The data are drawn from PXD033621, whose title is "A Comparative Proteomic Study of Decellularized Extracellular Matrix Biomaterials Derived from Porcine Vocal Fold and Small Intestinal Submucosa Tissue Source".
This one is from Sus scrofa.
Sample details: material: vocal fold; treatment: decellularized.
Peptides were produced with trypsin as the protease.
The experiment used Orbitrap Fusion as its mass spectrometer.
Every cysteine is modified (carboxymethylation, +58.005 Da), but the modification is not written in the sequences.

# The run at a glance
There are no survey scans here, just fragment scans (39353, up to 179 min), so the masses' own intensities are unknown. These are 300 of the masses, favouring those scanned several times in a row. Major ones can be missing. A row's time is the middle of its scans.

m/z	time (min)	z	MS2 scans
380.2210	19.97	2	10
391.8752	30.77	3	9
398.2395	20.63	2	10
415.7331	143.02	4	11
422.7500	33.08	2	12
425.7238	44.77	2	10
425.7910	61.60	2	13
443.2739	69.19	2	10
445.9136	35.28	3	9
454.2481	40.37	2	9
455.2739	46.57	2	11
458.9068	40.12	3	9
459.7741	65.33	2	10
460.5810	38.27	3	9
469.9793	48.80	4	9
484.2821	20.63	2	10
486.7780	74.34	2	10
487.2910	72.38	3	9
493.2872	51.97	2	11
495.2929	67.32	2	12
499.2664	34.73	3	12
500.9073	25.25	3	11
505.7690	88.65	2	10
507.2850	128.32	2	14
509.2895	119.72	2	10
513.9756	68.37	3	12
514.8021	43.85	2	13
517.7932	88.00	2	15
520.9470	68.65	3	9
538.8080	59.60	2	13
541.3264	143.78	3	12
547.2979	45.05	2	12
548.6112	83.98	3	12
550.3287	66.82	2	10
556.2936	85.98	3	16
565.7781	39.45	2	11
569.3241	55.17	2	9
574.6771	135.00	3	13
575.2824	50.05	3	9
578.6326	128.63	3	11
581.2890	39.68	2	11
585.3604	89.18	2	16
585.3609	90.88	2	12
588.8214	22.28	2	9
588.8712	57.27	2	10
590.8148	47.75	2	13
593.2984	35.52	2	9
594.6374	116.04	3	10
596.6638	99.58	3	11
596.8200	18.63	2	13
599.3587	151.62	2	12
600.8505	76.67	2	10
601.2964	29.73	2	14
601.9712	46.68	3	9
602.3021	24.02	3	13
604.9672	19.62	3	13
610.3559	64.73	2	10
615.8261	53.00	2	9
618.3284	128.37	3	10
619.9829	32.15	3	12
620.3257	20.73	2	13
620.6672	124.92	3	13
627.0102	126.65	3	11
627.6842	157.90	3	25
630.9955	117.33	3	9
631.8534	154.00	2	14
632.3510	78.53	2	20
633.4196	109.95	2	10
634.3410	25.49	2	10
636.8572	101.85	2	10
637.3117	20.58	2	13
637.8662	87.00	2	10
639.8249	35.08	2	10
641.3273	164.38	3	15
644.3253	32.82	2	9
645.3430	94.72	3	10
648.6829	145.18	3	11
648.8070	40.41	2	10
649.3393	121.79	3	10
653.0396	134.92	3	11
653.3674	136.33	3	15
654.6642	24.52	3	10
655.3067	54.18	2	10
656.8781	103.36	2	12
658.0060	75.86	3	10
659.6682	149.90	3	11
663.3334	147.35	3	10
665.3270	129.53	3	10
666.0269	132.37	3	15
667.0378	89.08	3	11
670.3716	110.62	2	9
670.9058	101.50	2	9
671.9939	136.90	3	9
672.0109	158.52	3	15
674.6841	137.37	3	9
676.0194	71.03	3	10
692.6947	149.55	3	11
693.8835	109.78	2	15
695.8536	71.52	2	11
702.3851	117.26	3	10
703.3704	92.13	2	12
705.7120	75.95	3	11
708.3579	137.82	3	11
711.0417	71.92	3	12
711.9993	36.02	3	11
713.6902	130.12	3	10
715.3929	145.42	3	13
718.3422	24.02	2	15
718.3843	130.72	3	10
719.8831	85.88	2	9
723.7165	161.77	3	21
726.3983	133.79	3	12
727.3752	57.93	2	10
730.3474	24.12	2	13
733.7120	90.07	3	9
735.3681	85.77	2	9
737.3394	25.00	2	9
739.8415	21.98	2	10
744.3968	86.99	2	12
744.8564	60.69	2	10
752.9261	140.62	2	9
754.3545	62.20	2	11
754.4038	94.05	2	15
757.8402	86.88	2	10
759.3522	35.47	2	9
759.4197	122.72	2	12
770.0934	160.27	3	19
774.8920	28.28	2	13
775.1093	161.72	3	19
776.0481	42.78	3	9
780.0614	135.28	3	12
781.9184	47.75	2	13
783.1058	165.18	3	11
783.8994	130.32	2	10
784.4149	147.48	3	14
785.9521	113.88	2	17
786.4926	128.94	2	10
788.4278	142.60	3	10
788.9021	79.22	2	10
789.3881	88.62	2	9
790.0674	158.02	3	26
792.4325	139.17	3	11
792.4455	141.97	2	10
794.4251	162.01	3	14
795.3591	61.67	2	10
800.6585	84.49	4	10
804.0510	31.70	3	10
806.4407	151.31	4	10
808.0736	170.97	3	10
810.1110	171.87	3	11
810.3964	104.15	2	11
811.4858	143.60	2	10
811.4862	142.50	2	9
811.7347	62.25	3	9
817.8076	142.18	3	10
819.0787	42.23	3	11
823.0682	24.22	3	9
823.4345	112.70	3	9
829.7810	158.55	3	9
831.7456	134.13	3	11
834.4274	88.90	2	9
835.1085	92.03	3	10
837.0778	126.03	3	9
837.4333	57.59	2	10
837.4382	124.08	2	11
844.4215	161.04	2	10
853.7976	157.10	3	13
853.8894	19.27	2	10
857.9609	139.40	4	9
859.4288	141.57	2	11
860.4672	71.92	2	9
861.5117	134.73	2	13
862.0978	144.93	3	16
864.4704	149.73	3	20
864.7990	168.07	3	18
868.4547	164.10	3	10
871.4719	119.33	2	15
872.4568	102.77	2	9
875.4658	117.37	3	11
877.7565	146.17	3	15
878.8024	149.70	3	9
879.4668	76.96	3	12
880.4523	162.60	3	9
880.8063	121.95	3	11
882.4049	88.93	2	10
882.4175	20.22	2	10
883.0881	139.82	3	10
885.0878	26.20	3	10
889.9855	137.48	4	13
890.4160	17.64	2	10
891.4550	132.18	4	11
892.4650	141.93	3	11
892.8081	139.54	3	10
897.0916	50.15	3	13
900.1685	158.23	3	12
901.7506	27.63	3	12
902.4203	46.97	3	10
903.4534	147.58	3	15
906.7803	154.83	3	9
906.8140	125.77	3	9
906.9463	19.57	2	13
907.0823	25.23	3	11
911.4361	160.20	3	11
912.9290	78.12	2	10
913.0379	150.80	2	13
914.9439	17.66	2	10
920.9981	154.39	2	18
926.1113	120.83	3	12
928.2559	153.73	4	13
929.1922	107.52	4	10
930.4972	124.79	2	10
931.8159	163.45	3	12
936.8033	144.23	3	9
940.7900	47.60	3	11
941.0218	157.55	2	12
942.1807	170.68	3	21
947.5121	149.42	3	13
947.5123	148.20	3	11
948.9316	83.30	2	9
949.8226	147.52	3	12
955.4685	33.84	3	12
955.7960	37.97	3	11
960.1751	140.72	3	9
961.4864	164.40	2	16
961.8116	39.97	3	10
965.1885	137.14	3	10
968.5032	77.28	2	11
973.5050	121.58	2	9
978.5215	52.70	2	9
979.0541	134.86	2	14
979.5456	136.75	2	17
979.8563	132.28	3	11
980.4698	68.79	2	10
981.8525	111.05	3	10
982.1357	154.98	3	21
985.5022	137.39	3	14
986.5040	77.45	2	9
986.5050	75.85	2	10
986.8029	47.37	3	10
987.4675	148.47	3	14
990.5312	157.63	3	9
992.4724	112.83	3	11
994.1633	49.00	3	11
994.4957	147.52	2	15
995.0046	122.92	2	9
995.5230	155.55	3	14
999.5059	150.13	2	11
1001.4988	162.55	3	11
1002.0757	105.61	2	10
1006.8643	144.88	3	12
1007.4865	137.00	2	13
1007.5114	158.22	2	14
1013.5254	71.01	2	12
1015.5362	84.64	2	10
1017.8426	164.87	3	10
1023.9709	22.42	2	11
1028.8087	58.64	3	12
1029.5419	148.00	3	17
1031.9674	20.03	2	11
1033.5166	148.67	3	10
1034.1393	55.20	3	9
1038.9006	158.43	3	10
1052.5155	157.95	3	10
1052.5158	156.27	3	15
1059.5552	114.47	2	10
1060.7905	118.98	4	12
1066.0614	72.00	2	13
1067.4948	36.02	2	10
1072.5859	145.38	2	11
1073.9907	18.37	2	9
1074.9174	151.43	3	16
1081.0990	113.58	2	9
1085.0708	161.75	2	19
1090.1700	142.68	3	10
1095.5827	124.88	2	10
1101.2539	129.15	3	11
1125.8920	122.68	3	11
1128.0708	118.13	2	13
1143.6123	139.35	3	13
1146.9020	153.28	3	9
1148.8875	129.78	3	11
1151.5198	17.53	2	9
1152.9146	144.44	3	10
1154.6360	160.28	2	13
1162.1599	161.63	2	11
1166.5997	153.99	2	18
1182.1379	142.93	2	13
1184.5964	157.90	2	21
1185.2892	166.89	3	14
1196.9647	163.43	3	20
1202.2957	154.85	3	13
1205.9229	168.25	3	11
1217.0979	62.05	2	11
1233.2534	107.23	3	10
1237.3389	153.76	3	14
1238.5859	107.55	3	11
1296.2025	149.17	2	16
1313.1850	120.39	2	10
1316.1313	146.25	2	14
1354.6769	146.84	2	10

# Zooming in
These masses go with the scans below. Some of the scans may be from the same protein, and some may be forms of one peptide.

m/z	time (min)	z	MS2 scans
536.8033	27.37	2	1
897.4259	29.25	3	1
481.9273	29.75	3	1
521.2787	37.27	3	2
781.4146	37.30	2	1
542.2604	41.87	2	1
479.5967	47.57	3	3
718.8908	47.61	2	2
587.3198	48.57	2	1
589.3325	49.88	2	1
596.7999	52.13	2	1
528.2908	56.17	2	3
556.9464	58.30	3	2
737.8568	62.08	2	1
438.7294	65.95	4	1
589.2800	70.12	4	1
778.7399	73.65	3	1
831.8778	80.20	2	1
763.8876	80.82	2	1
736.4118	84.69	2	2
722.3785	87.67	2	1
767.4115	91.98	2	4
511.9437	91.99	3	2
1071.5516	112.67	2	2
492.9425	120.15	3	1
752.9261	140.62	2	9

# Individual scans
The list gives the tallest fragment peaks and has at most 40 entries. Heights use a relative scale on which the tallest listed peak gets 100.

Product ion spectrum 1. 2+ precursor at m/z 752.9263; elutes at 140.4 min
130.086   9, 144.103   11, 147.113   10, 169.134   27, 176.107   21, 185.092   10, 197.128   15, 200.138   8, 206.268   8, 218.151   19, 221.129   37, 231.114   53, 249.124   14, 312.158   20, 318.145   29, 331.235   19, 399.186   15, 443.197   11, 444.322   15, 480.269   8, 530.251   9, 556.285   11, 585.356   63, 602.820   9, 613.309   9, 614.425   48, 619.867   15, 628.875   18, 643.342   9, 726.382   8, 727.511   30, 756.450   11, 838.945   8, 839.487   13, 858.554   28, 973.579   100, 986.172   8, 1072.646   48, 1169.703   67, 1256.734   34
Proposed peptide: FTSPVDMLGILLAK
Assignment confidence: high, 99%
Protein: Nebulin isoform 3 (A0A481BBQ7)
Assignments: y(1)-NH3 (130.086) | y(1) (147.113) | internal PV-CO (169.134) | internal SP (185.092) | internal PV (197.128) | y(2)-H2O (200.138) | y(2) (218.151) | a(2) (221.129) | b(2)-H2O (231.114) | b(2) (249.124) | internal PVD (312.158) | b(3)-H2O (318.145) | y(3) (331.235) | internal PVDM (443.197) | y(4) (444.322) | internal PVDML (556.285) | y(11)++ (585.356) | internal PVDMLG (613.309) | y(6) (614.425) | y(12)-H2O++ (619.867) | y(12)++ (628.875) | y(7) (727.511) | y(8) (858.554) | y(9) (973.579) | y(10) (1072.646) | y(11) (1169.703) | y(12) (1256.734)

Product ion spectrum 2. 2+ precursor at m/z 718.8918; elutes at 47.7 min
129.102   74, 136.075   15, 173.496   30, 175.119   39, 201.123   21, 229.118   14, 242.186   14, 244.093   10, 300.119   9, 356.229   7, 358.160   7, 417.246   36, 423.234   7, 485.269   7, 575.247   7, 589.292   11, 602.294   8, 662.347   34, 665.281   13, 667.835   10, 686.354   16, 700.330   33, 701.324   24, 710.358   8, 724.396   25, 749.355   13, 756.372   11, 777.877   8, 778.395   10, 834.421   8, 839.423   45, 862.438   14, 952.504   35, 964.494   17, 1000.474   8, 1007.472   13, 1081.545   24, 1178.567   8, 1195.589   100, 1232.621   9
Proposed peptide: IKNEIDSTLTFR
Assignment confidence: high, 99%
Protein: Succinate dehydrogenase [ubiquinone] iron-sulfur subunit, mitochondrial (SDHB, Q007T0)
Assignments: y(1) (175.119) | internal ID-CO (201.123) | internal ID (229.118) | b(2) (242.186) | internal NE (244.093) | b(3) (356.229) | internal EID (358.160) | y(3) (423.234) | b(4) (485.269) | y(10)-H2O++ (589.292) | y(11)++ (662.347) | y(6) (724.396) | y(7) (839.423) | y(8) (952.504) | y(9) (1081.545) | y(10)-NH3 (1178.567) | y(10) (1195.589)

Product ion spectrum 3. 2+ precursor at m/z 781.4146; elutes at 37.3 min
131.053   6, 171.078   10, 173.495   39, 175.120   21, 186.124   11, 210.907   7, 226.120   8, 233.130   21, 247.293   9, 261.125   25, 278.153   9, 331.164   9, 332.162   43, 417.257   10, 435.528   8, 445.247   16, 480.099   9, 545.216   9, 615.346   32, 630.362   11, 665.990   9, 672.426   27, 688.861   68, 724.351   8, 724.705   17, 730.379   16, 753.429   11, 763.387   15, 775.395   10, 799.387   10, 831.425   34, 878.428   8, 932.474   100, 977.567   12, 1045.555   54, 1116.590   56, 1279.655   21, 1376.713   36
Proposed peptide: GKPYAITTDTPELR
Assignment confidence: high, 99%
Protein: a variant or close relative of Nebulin isoform 3 (A0A481BBQ7)
Assignments: y(1) (175.120) | b(2) (186.124) | internal PY-CO (233.130) | internal PY (261.125) | internal PYA (332.162) | internal PYAI (445.247) | y(5) (615.346) | b(6) (630.362) | y(12)++ (688.861) | y(6) (730.379) | y(7) (831.425) | y(8) (932.474) | y(9) (1045.555) | y(10) (1116.590) | y(11) (1279.655) | y(12) (1376.713)

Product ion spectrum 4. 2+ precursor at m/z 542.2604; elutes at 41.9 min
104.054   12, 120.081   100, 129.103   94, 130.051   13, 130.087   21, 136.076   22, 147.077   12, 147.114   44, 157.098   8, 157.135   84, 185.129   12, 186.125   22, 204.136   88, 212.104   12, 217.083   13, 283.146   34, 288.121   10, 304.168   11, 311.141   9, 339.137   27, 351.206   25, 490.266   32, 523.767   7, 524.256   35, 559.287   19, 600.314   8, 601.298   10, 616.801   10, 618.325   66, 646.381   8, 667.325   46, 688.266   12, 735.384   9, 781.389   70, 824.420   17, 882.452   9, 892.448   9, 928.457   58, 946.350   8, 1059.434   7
Proposed peptide: MQDLFSTNK
Assignment confidence: fairly high, 90%
Protein: Nebulin isoform 3 (A0A481BBQ7)
Assignments: imm M (104.054) | imm F (120.081) | y(1)-H2O (129.103) | y(1)-NH3 (130.087) | y(1) (147.114) | y(7) (824.420)

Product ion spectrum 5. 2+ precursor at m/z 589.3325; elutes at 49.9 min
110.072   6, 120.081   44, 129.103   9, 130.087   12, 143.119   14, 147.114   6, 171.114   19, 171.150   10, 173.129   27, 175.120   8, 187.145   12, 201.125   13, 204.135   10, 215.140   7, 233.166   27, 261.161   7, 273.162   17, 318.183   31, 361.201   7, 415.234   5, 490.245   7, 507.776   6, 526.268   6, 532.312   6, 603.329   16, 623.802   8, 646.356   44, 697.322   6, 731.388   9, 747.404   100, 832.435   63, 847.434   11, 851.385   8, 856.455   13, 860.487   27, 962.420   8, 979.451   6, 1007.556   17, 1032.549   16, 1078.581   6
Proposed peptide: VAFITGGGTGIGK
Assignment confidence: high, 99%
Protein: 2,4-dienoyl-CoA reductase [(3E)-enoyl-CoA-producing], mitochondrial (DECR, Q6XGY2)
Assignments: imm F (120.081) | y(1)-H2O (129.103) | y(1)-NH3 (130.087) | a(2) (143.119) | y(1) (147.114) | b(2) (171.114) | internal IT-CO (187.145) | y(2) (204.135) | internal IT (215.140) | internal FI-CO (233.166) | internal FI (261.161) | b(3) (318.183) | b(5) (532.312) | b(7) (646.356) | y(9) (747.404) | y(10) (860.487) | y(11) (1007.556)

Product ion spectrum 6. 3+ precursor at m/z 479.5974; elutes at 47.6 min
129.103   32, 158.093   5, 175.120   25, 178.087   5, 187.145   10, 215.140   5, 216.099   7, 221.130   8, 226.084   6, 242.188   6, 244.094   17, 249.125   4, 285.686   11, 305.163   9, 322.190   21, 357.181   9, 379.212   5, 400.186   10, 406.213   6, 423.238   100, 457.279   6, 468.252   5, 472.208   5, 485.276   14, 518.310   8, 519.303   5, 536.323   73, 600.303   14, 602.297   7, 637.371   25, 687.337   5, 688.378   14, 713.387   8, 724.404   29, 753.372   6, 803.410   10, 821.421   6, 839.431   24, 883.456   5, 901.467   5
Same neutral mass as scan 2, at another charge and at about the same time. Recurring here: that scan's b(2), b(4), y(1), y(3), y(6) and y(7).
Proposed peptide: IKNEIDSTLTFR
Assignment confidence: fairly high, 95%
Protein: Succinate dehydrogenase [ubiquinone] iron-sulfur subunit, mitochondrial (SDHB, Q007T0)
Assignments: y(1)-NH3 (158.093) | y(1) (175.120) | internal TL-CO (187.145) | internal TL (215.140) | internal NE-CO (216.099) | internal TF-CO (221.130) | internal NE-H2O (226.084) | b(2) (242.188) | internal NE (244.094) | internal TF (249.125) | y(2)-NH3 (305.163) | y(2) (322.190) | internal NEI (357.181) | y(3)-NH3 (406.213) | y(3) (423.238) | a(4) (457.279) | b(4)-NH3 (468.252) | internal NEID (472.208) | b(4) (485.276) | y(4)-H2O (518.310) | y(4) (536.323) | y(5) (637.371) | b(6) (713.387) | y(6) (724.404) | y(7)-H2O (821.421) | y(7) (839.431) | b(8)-H2O (883.456) | b(8) (901.467)

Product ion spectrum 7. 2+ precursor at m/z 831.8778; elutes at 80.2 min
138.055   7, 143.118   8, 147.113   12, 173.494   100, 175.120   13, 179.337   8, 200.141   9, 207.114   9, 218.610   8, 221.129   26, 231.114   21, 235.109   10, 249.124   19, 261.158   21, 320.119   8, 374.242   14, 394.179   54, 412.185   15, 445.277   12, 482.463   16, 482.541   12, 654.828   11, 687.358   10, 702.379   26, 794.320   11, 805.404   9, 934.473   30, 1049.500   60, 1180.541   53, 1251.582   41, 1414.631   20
Proposed peptide: FTYAMDTMEQALNK
Assignment confidence: high, 99%
Protein: Nebulin isoform 3 (A0A481BBQ7)
Assignments: y(1) (147.113) | internal YA-CO (207.114) | a(2) (221.129) | b(2)-H2O (231.114) | internal YA (235.109) | b(2) (249.124) | y(2) (261.158) | y(3) (374.242) | b(3)-H2O (394.179) | b(3) (412.185) | y(4) (445.277) | y(6) (702.379) | y(8) (934.473) | y(9) (1049.500) | y(10) (1180.541) | y(11) (1251.582) | y(12) (1414.631)

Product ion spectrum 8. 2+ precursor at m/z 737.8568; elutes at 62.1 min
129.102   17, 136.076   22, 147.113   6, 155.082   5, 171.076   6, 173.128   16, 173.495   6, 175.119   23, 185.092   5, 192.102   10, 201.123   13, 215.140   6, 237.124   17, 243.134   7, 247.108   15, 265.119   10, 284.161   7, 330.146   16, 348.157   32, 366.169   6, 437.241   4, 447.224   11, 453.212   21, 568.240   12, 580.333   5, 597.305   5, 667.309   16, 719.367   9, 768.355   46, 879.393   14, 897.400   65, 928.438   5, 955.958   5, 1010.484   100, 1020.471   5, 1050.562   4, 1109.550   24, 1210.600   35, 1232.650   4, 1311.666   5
Proposed peptide: YTTVLETVDYDR
Assignment confidence: high, 99%
Protein: Nebulin isoform 3 (A0A481BBQ7)
Assignments: imm Y (136.076) | internal TV-CO (173.128) | y(1) (175.119) | internal TV (201.123) | internal LE-CO (215.140) | a(2) (237.124) | internal LE (243.134) | b(2)-H2O (247.108) | b(2) (265.119) | b(3)-H2O (348.157) | b(3) (366.169) | b(4)-H2O (447.224) | y(3) (453.212) | y(4) (568.240) | y(5) (667.309) | y(6) (768.355) | y(7)-H2O (879.393) | y(7) (897.400) | y(8) (1010.484) | y(9) (1109.550) | y(10) (1210.600)

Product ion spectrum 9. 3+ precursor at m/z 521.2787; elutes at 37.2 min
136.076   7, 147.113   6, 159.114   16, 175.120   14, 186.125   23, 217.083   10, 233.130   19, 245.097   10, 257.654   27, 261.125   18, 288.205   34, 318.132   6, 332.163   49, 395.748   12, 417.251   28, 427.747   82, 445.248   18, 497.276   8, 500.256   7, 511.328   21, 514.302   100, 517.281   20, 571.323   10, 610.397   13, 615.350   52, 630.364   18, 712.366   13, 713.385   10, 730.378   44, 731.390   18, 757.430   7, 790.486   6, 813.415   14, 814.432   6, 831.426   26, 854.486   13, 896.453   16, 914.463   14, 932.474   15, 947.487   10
The same neutral mass as scan 3, in a different charge state and at about the same time. Shared peaks include scan 3's b(2), b(6), y(1), y(5), y(6), y(7) and y(8).
Proposed peptide: GKPYAITTDTPELR
Assignment confidence: high, 99%
Protein: a variant or close relative of Nebulin isoform 3 (A0A481BBQ7)
Assignments: imm Y (136.076) | y(1) (175.120) | b(2) (186.125) | internal TD (217.083) | internal PY-CO (233.130) | y(4)++ (257.654) | internal PY (261.125) | y(2) (288.205) | internal TTD (318.132) | internal PYA (332.163) | y(3) (417.251) | internal PYAI (445.248) | y(4)-NH3 (497.276) | b(5)-NH3 (500.256) | y(4) (514.302) | b(5) (517.281) | y(5) (615.350) | b(6) (630.364) | y(6)-H2O (712.366) | y(6) (730.378) | y(7)-H2O (813.415) | y(7) (831.426) | y(8)-H2O (914.463) | y(8) (932.474) | b(9) (947.487)

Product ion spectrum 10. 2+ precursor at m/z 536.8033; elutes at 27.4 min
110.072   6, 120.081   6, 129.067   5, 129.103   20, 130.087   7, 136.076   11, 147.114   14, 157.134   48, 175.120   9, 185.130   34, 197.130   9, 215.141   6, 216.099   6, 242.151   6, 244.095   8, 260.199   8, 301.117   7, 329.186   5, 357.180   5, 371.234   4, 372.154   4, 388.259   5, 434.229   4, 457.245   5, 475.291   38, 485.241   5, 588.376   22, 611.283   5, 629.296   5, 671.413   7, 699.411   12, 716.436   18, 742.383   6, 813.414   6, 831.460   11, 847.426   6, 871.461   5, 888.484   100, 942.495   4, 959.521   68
Proposed peptide: IAGDQISQIK
Assignment confidence: high, 99%
Protein: Nebulin isoform 3 (A0A481BBQ7)
Assignments: internal AG (129.067) | y(1)-H2O (129.103) | y(1)-NH3 (130.087) | y(1) (147.114) | a(2) (157.134) | b(2) (185.130) | internal SQ (216.099) | b(3) (242.151) | internal DQ (244.095) | y(2) (260.199) | internal GDQ (301.117) | a(4) (329.186) | b(4) (357.180) | y(3)-NH3 (371.234) | internal AGDQ (372.154) | y(3) (388.259) | a(5) (457.245) | y(4) (475.291) | b(5) (485.241) | y(5) (588.376) | y(6)-NH3 (699.411) | y(6) (716.436) | b(8) (813.414) | y(7) (831.460) | y(8)-NH3 (871.461) | y(8) (888.484) | y(9)-NH3 (942.495) | y(9) (959.521)

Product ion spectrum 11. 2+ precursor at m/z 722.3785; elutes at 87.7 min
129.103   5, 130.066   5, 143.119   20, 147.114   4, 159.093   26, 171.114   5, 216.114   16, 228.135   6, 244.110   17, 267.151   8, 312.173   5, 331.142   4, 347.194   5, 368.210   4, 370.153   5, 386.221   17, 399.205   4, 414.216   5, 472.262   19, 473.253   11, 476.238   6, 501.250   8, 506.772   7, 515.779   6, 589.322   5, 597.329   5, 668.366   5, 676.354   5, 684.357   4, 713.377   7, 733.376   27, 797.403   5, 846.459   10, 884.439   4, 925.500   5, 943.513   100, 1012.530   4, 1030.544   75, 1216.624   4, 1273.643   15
Proposed peptide: GIGWSPLGSLEAEK
Assignment confidence: high, 99%
Protein: Nebulin isoform 3 (A0A481BBQ7)
Assignments: y(1)-H2O (129.103) | a(2) (143.119) | y(1) (147.114) | imm W (159.093) | b(2) (171.114) | internal GW-CO (216.114) | b(3) (228.135) | internal GW (244.110) | internal GWS (331.142) | y(3) (347.194) | a(4) (386.221) | b(4) (414.216) | y(9)++ (472.262) | a(5) (473.253) | y(4) (476.238) | b(5) (501.250) | y(10)-H2O++ (506.772) | y(10)++ (515.779) | y(5) (589.322) | internal PLGSLE (597.329) | y(6) (676.354) | parent-H2O++ (713.377) | y(7) (733.376) | y(8) (846.459) | y(9)-H2O (925.500) | y(9) (943.513) | y(10)-H2O (1012.530) | y(10) (1030.544) | y(11) (1216.624) | y(12) (1273.643)

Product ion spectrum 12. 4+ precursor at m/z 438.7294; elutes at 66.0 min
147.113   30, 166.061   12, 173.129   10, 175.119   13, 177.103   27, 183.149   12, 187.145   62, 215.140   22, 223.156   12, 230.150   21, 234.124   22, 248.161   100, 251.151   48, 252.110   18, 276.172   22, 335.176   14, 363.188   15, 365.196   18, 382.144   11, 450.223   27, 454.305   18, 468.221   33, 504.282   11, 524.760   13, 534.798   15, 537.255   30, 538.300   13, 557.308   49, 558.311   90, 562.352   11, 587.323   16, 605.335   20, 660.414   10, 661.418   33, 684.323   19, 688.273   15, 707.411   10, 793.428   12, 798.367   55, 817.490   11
Proposed peptide: FKLDTVLHNFSSDTK
Assignment confidence: high, 99%
Protein: Nebulin isoform 3 (A0A481BBQ7)
Assignments: y(1) (147.113) | internal LH-CO (223.156) | y(2)-H2O (230.150) | y(2) (248.161) | internal LH (251.151) | internal HN (252.110) | b(2) (276.172) | y(3) (363.188) | internal LHN (365.196) | y(4) (450.223) | y(8)++ (468.221) | b(4) (504.282) | y(9)++ (524.760) | b(9)++ (534.798) | y(5) (537.255) | b(5)-H2O (587.323) | b(5) (605.335) | y(6) (684.323) | y(7) (798.367) | b(7) (817.490)

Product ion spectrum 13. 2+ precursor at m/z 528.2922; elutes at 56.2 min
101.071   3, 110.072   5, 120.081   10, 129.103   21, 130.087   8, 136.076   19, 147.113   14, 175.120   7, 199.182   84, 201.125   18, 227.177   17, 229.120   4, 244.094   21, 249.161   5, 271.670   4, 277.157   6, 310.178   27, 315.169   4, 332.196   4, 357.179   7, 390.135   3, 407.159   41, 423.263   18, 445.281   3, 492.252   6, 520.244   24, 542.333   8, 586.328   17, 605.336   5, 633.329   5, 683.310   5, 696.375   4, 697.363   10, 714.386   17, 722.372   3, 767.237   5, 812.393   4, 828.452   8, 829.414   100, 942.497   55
Proposed peptide: ILDQYLYK
Assignment confidence: high, 99%
Protein: Nebulin isoform 3 (A0A481BBQ7)
Assignments: imm Q (101.071) | y(1)-H2O (129.103) | y(1)-NH3 (130.087) | imm Y (136.076) | y(1) (147.113) | a(2) (199.182) | internal LD-CO (201.125) | b(2) (227.177) | internal LD (229.120) | internal DQ (244.094) | internal YL-CO (249.161) | internal YL (277.157) | y(2) (310.178) | internal LDQ (357.179) | internal DQY (407.159) | y(3) (423.263) | internal LDQY (520.244) | y(4) (586.328) | a(5) (605.336) | b(5) (633.329) | y(5)-NH3 (697.363) | y(5) (714.386) | y(6)-NH3 (812.393) | y(6) (829.414) | y(7) (942.497)

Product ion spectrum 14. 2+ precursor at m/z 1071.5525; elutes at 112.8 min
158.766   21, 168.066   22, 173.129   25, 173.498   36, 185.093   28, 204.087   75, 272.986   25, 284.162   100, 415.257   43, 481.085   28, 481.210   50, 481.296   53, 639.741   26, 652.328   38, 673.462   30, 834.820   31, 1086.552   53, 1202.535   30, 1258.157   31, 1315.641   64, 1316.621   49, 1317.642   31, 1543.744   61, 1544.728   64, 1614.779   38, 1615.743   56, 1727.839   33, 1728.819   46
Proposed peptide: TTVLLADINDFSTVNDIYK
Assignment confidence: fairly high, 90%
Protein: 2-iminobutanoate/2-iminopropanoate deaminase (RIDA, A0A8D0NPR8)
Assignments: b(2)-H2O (185.093) | b(3)-H2O (284.162) | b(4) (415.257) | y(5) (652.328) | y(9) (1086.552) | y(11) (1315.641) | y(13) (1543.744) | y(14) (1614.779) | y(15) (1727.839)

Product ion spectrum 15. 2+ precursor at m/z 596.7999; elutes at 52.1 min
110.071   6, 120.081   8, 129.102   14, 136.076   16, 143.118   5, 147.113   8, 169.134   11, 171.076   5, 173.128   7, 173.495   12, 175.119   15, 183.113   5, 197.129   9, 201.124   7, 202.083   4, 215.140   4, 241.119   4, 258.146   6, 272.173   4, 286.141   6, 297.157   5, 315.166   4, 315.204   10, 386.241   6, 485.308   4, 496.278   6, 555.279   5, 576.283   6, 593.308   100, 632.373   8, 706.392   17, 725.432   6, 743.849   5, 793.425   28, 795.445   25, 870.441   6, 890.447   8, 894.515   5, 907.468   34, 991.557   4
Proposed peptide: DGLNSLPTGYR
Assignment confidence: high, 99%
Protein: Nebulin isoform 3 (A0A481BBQ7)
Assignments: imm Y (136.076) | internal SL-CO (173.128) | y(1) (175.119) | internal SL-H2O (183.113) | internal SL (201.124) | internal NS (202.083) | a(3) (258.146) | b(3) (286.141) | y(5)++ (297.157) | internal LNS (315.166) | y(5)-NH3 (576.283) | y(5) (593.308) | y(6) (706.392) | y(7) (793.425) | y(8)-NH3 (890.447) | y(8) (907.468)

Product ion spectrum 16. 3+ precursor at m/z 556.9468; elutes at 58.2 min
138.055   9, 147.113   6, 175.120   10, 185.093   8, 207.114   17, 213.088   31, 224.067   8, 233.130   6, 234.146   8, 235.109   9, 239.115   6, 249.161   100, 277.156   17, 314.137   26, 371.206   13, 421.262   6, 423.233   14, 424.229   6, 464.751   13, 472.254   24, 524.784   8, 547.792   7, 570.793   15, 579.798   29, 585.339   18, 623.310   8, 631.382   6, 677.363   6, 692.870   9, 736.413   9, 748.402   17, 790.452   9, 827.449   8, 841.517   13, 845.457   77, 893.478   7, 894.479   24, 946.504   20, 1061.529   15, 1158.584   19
Proposed peptide: YIFSPDTPYITHSK
Assignment confidence: high, 99%
Protein: Nebulin isoform 3 (A0A481BBQ7)
Assignments: y(1) (147.113) | internal SP (185.093) | internal FS-CO (207.114) | internal PD (213.088) | y(2) (234.146) | internal FS (235.109) | internal TH (239.115) | a(2) (249.161) | b(2) (277.156) | internal PDT (314.137) | y(3) (371.206) | y(7)++ (423.233) | b(3) (424.229) | y(8)-H2O++ (464.751) | y(4) (472.254) | y(10)-H2O++ (570.793) | y(10)++ (579.798) | y(5) (585.339) | y(11)++ (623.310) | y(6) (748.402) | y(7)-H2O (827.449) | y(7) (845.457) | y(8) (946.504) | y(9) (1061.529) | y(10) (1158.584)

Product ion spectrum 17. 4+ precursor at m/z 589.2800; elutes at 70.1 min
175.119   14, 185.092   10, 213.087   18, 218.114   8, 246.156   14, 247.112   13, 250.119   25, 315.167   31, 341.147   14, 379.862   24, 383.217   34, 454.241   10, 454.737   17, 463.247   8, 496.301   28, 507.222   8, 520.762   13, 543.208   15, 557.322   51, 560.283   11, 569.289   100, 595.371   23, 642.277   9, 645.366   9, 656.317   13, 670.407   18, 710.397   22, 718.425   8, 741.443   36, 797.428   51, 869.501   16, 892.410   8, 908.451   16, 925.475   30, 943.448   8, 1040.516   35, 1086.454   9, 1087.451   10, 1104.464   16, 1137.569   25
Proposed peptide: NYLHQWTCLPDQSDVIHAR
Assignment confidence: high, 99%
Protein: a variant or close relative of Nebulin isoform 3 (A0A481BBQ7)
Assignments: y(1) (175.119) | internal PD-CO (185.092) | internal PD (213.087) | y(2) (246.156) | a(2) (250.119) | internal PDQ (341.147) | y(10)+++ (379.862) | y(3) (383.217) | y(8)-H2O++ (454.241) | y(8)-NH3++ (454.737) | y(8)++ (463.247) | y(4) (496.301) | y(9)++ (520.762) | internal PDQSD (543.208) | y(10)-H2O++ (560.283) | y(10)++ (569.289) | y(5) (595.371) | internal PDQSDV (642.277) | b(5) (656.317) | y(6) (710.397) | y(7) (797.428) | b(7) (943.448) | y(9) (1040.516) | b(8)-H2O (1086.454) | b(8)-H2O M+1 (1087.451) | b(8) (1104.464) | y(10) (1137.569)

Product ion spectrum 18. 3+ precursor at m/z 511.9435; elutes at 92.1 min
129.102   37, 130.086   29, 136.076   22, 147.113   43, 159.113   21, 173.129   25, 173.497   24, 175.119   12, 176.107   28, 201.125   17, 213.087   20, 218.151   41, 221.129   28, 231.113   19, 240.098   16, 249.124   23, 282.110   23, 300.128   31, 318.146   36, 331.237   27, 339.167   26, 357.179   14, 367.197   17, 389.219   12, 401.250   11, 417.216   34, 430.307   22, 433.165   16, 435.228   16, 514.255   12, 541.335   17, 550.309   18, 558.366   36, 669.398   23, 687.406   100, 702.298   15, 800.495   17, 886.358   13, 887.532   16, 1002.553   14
Proposed peptide: FTSVPDSLEQVLAK
Assignment confidence: high, 99%
Protein: Nebulin isoform 3 (A0A481BBQ7)
Assignments: y(1)-H2O (129.102) | y(1)-NH3 (130.086) | y(1) (147.113) | y(2)-NH3 (201.125) | internal PD (213.087) | y(2) (218.151) | a(2) (221.129) | b(2)-H2O (231.113) | b(2) (249.124) | b(3)-H2O (318.146) | y(3) (331.237) | internal EQV-H2O (339.167) | internal EQV (357.179) | b(4)-H2O (417.216) | y(4) (430.307) | b(4) (435.228) | y(5)-NH3 (541.335) | y(10)++ (550.309) | y(5) (558.366) | y(6)-H2O (669.398) | y(6) (687.406) | y(7) (800.495) | y(8) (887.532) | y(9) (1002.553)

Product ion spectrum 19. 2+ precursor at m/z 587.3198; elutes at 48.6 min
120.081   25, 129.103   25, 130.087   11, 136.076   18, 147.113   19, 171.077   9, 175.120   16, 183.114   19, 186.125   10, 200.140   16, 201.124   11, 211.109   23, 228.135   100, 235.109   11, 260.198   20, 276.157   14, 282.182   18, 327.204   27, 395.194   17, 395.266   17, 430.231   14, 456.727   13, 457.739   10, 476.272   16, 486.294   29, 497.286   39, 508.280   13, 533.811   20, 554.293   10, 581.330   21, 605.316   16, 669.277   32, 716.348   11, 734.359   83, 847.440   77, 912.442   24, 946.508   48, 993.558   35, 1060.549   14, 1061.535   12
Proposed peptide: LNVIEETVEK
Assignment confidence: high, 99%
Protein: Placenta associated 9 (PLAC9, A0A4X1SI49)
Assignments: y(1)-H2O (129.103) | y(1)-NH3 (130.087) | y(1) (147.113) | internal TV-H2O (183.114) | a(2) (200.140) | internal TV (201.124) | b(2)-NH3 (211.109) | b(2) (228.135) | y(2) (276.157) | b(3) (327.204) | y(4) (476.272) | y(5) (605.316) | y(6)-H2O (716.348) | y(6) (734.359) | y(7) (847.440) | y(8) (946.508) | y(9) (1060.549)

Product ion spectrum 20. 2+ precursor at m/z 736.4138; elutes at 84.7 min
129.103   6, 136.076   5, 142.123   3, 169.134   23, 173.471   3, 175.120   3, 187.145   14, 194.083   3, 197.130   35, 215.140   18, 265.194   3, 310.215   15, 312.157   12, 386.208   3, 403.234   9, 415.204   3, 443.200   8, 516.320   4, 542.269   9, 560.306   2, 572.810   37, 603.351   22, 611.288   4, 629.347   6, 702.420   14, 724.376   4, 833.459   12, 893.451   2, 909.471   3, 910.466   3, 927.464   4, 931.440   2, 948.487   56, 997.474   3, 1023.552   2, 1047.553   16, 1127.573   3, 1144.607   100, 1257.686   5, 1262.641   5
Proposed peptide: ITIPVDMVSINAAK
Assignment confidence: high, 99%
Protein: Nebulin isoform 3 (A0A481BBQ7)
Assignments: y(1)-H2O (129.103) | a(2) (187.145) | b(2)-H2O (197.130) | b(2) (215.140) | b(3)-H2O (310.215) | internal PVD (312.157) | y(4)-NH3 (386.208) | y(4) (403.234) | internal PVDM (443.200) | y(5) (516.320) | internal PVDMV (542.269) | y(11)++ (572.810) | y(6) (603.351) | y(12)++ (629.347) | y(7) (702.420) | y(8) (833.459) | y(9) (948.487) | y(10) (1047.553) | y(11)-NH3 (1127.573) | y(11) (1144.607) | y(12) (1257.686)

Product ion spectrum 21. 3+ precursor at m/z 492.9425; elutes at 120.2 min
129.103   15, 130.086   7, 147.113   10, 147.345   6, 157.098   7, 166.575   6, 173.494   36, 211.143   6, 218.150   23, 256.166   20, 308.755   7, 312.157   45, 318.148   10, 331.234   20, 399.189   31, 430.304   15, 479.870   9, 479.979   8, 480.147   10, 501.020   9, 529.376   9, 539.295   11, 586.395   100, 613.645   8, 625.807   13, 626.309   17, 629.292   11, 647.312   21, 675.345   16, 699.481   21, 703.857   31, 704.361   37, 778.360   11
Proposed peptide: FTSPVDMLGVVLAK
Assignment confidence: high, 99%
Protein: Nebulin isoform 3 (A0A481BBQ7)
Assignments: y(1)-H2O (129.103) | y(1)-NH3 (130.086) | y(1) (147.113) | internal GV (157.098) | y(2) (218.150) | internal GVV (256.166) | internal PVD (312.157) | b(3)-H2O (318.148) | y(3) (331.234) | internal SPVD (399.189) | y(4) (430.304) | y(5) (529.376) | y(6) (586.395) | b(6)-H2O (629.292) | b(6) (647.312) | y(7) (699.481)

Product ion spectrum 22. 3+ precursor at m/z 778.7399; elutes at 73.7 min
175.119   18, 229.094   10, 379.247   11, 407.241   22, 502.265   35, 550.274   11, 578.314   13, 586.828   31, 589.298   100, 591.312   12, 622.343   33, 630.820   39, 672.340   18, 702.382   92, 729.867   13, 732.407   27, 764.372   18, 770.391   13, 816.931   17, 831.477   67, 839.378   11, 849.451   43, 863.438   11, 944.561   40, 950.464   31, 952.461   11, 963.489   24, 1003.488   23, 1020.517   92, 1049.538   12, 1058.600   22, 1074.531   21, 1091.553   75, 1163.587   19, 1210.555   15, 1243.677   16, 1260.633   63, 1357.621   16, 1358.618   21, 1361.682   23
Proposed peptide: VIGHPDIVINNAAGNFISPTER
Assignment confidence: fairly high, 90%
Protein: a variant or close relative of 2,4-dienoyl-CoA reductase [(3E)-enoyl-CoA-producing], mitochondrial (DECR, Q6XGY2)
Assignments: y(1) (175.119) | internal NN (229.094) | a(4) (379.247) | b(4) (407.241) | y(4) (502.265) | b(11)-NH3++ (578.314) | b(11)++ (586.828) | y(5) (589.298) | b(12)++ (622.343) | y(6) (702.382) | b(7) (732.407) | b(16)++ (816.931) | b(8) (831.477) | y(7) (849.451) | b(9) (944.561) | y(8) (963.489) | y(9)-NH3 (1003.488) | y(9) (1020.517) | b(10) (1058.600) | y(10)-NH3 (1074.531) | y(10) (1091.553) | b(12) (1243.677)
Likely co-fragmented peptide: VPTPNVSVVDLTCR [z=2] - y(7) (863.438) | y(8) (950.464) | y(9) (1049.538) | y(11) (1260.633) | y(12) (1361.682)

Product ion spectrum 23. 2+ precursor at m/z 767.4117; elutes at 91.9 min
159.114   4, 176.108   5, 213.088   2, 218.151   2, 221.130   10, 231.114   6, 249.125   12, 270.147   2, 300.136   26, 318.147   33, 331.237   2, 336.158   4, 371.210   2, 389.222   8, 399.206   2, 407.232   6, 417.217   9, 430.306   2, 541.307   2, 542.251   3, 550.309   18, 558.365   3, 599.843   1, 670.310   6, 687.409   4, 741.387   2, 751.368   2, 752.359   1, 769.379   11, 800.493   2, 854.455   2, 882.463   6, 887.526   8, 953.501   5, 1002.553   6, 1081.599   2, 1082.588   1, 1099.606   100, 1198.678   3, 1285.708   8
Same neutral mass as scan 18, at another charge and at about the same time. Recurring here: that scan's y(3), y(4), y(5), y(6), y(7), y(8), y(9) and y(10)++.
Proposed peptide: FTSVPDSLEQVLAK
Assignment confidence: high, 99%
Protein: Nebulin isoform 3 (A0A481BBQ7)
Assignments: internal PD (213.088) | y(2) (218.151) | a(2) (221.130) | b(2)-H2O (231.114) | b(2) (249.125) | b(3)-H2O (318.147) | y(3) (331.237) | b(3) (336.158) | b(4)-H2O (417.217) | y(4) (430.306) | y(10)-H2O++ (541.307) | internal PDSLE (542.251) | y(10)++ (550.309) | y(5) (558.365) | y(11)++ (599.843) | internal PDSLEQ (670.310) | y(6) (687.409) | y(7) (800.493) | y(8) (887.526) | y(9) (1002.553) | y(10)-H2O (1081.599) | y(10)-NH3 (1082.588) | y(10) (1099.606) | y(11) (1198.678) | y(12) (1285.708)

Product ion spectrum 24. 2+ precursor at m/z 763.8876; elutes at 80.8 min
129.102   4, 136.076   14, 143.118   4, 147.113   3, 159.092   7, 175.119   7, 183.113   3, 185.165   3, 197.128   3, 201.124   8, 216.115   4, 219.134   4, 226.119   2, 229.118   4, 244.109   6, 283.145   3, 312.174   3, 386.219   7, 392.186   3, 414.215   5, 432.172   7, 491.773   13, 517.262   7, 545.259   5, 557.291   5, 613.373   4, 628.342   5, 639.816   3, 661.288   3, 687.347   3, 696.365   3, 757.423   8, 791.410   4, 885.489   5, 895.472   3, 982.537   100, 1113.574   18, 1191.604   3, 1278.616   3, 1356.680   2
Proposed peptide: GIGWMPQGSPEVLR
Assignment confidence: fairly high, 90%
Protein: Nebulin isoform 3 (A0A481BBQ7)
Assignments: a(2) (143.118) | imm W (159.092) | y(1) (175.119) | internal EV-CO (201.124) | internal GW-CO (216.115) | internal PQ (226.119) | internal EV (229.118) | internal GW (244.109) | a(4) (386.219) | b(4) (414.215) | y(9)++ (491.773) | a(5) (517.262) | b(5) (545.259) | y(10)++ (557.291) | y(5) (613.373) | y(7) (757.423) | y(8) (885.489) | y(9) (982.537) | y(10) (1113.574) | y(12) (1356.680)

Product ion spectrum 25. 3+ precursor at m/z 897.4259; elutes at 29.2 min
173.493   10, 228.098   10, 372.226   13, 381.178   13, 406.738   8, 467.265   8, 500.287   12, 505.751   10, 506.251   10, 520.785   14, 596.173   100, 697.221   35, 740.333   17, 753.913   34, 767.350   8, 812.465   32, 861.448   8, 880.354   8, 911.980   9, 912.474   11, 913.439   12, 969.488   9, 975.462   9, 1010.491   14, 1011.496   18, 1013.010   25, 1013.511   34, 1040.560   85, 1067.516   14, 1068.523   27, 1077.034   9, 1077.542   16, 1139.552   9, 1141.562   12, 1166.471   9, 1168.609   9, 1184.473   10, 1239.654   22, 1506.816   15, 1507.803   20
Proposed peptide: TSGYEQSDTSQPAVAQPMPSKPVER
Assignment confidence: high, 99%
Protein: a variant or close relative of Nebulin isoform 3 (A0A481BBQ7)
Assignments: b(3)-H2O (228.098) | y(7)++ (406.738) | internal PAVAQ (467.265) | y(4) (500.287) | y(9)++ (520.785) | y(14)++ (753.913) | y(7) (812.465) | y(16)++ (861.448) | y(17)++ (911.980) | y(17)++ M+1 (912.474) | y(18)++ (969.488) | y(19)++ (1013.010) | y(19)++ M+1 (1013.511) | y(9) (1040.560) | y(20)-NH3++ (1068.523) | y(20)++ (1077.034) | y(20)++ M+1 (1077.542) | y(21)++ (1141.562) | b(11)-H2O (1166.471) | y(10) (1168.609) | b(11) (1184.473) | y(11) (1239.654) | y(14) (1506.816)

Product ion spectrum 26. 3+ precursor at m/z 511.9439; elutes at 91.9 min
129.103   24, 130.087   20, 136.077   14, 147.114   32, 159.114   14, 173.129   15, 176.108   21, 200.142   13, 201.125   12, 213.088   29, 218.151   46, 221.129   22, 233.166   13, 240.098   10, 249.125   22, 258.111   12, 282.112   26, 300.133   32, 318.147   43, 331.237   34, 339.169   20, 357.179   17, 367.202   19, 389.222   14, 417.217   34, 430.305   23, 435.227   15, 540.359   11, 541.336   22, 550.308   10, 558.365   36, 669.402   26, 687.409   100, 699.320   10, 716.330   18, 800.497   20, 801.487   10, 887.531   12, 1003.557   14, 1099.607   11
Same neutral mass as scan 23, at another charge and at about the same time. Recurring here: that scan's y(3), y(4), y(5), y(6), y(7), y(8), y(10) and y(10)++.
Proposed peptide: FTSVPDSLEQVLAK
Assignment confidence: high, 99%
Protein: Nebulin isoform 3 (A0A481BBQ7)
Assignments: y(1)-H2O (129.103) | y(1)-NH3 (130.087) | y(1) (147.114) | y(2)-H2O (200.142) | y(2)-NH3 (201.125) | internal PD (213.088) | y(2) (218.151) | a(2) (221.129) | internal EQ-H2O (240.098) | b(2) (249.125) | internal EQ (258.111) | b(3)-H2O (318.147) | y(3) (331.237) | internal EQV-H2O (339.169) | internal EQV (357.179) | b(4)-H2O (417.217) | y(4) (430.305) | b(4) (435.227) | y(5)-NH3 (541.336) | y(10)++ (550.308) | y(5) (558.365) | y(6)-H2O (669.402) | y(6) (687.409) | b(7)-H2O (716.330) | y(7) (800.497) | y(8) (887.531) | y(10) (1099.607)

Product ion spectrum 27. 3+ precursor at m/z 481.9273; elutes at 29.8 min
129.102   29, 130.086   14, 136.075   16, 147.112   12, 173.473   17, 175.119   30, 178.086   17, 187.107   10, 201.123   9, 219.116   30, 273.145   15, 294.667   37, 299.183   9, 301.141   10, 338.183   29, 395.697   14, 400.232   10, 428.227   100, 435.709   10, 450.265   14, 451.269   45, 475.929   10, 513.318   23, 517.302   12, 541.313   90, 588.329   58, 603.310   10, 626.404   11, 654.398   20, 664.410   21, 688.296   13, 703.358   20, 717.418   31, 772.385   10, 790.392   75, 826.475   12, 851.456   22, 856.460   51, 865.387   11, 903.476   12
Proposed peptide: RAAEILSDHIYR
Assignment confidence: high, 99%
Protein: Nebulin isoform 3 (A0A481BBQ7)
Assignments: imm Y (136.075) | y(1) (175.119) | internal LS (201.123) | y(4)++ (294.667) | b(3) (299.183) | y(2) (338.183) | y(6)++ (395.697) | a(4) (400.232) | b(4) (428.227) | y(3) (451.269) | parent-H2O+++ (475.929) | a(5) (513.318) | b(5) (541.313) | y(4) (588.329) | a(6) (626.404) | b(6) (654.398) | y(5) (703.358) | y(6)-H2O (772.385) | y(6) (790.392) | b(8) (856.460) | y(7) (903.476)

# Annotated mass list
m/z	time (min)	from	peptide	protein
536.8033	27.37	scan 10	IAGDQISQIK	Nebulin isoform 3 (A0A481BBQ7)
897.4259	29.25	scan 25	TSGYEQSDTSQPAVAQPMPSKPVER	a variant or close relative of Nebulin isoform 3 (A0A481BBQ7)
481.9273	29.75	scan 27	RAAEILSDHIYR	Nebulin isoform 3 (A0A481BBQ7)
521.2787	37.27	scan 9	GKPYAITTDTPELR	a variant or close relative of Nebulin isoform 3 (A0A481BBQ7)
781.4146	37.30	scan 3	GKPYAITTDTPELR	a variant or close relative of Nebulin isoform 3 (A0A481BBQ7)
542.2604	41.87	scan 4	MQDLFSTNK	Nebulin isoform 3 (A0A481BBQ7)
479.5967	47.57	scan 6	IKNEIDSTLTFR	SDHB
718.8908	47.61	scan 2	IKNEIDSTLTFR	SDHB
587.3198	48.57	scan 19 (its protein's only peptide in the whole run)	LNVIEETVEK	PLAC9 (rests on one peptide)
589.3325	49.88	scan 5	VAFITGGGTGIGK	DECR
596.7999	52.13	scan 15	DGLNSLPTGYR	Nebulin isoform 3 (A0A481BBQ7)
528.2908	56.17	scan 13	ILDQYLYK	Nebulin isoform 3 (A0A481BBQ7)
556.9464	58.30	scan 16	YIFSPDTPYITHSK	Nebulin isoform 3 (A0A481BBQ7)
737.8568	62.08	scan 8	YTTVLETVDYDR	Nebulin isoform 3 (A0A481BBQ7)
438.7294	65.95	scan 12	FKLDTVLHNFSSDTK	Nebulin isoform 3 (A0A481BBQ7)
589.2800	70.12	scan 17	NYLHQWTCLPDQSDVIHAR	a variant or close relative of Nebulin isoform 3 (A0A481BBQ7)
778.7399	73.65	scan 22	VIGHPDIVINNAAGNFISPTER	a variant or close relative of DECR
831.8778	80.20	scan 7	FTYAMDTMEQALNK	Nebulin isoform 3 (A0A481BBQ7)
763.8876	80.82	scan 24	GIGWMPQGSPEVLR	Nebulin isoform 3 (A0A481BBQ7)
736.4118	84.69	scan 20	ITIPVDMVSINAAK	Nebulin isoform 3 (A0A481BBQ7)
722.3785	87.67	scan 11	GIGWSPLGSLEAEK	Nebulin isoform 3 (A0A481BBQ7)
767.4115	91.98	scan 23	FTSVPDSLEQVLAK	Nebulin isoform 3 (A0A481BBQ7)
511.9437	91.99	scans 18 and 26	FTSVPDSLEQVLAK	Nebulin isoform 3 (A0A481BBQ7)
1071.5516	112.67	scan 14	TTVLLADINDFSTVNDIYK	RIDA
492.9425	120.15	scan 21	FTSPVDMLGVVLAK	Nebulin isoform 3 (A0A481BBQ7)
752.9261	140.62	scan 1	FTSPVDMLGILLAK	Nebulin isoform 3 (A0A481BBQ7)

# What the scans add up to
- Scans 1, 3, 4, 7, 8, 9, 10, 11, 12, 13, 15, 16, 17, 18, 20, 21, 23, 24, 25, 26 and 27: 18 peptides of Nebulin isoform 3 (A0A481BBQ7) or of its close relatives.
- Scans 5 and 22: 2 peptides of 2,4-dienoyl-CoA reductase [(3E)-enoyl-CoA-producing], mitochondrial (DECR, Q6XGY2) or of its close relatives.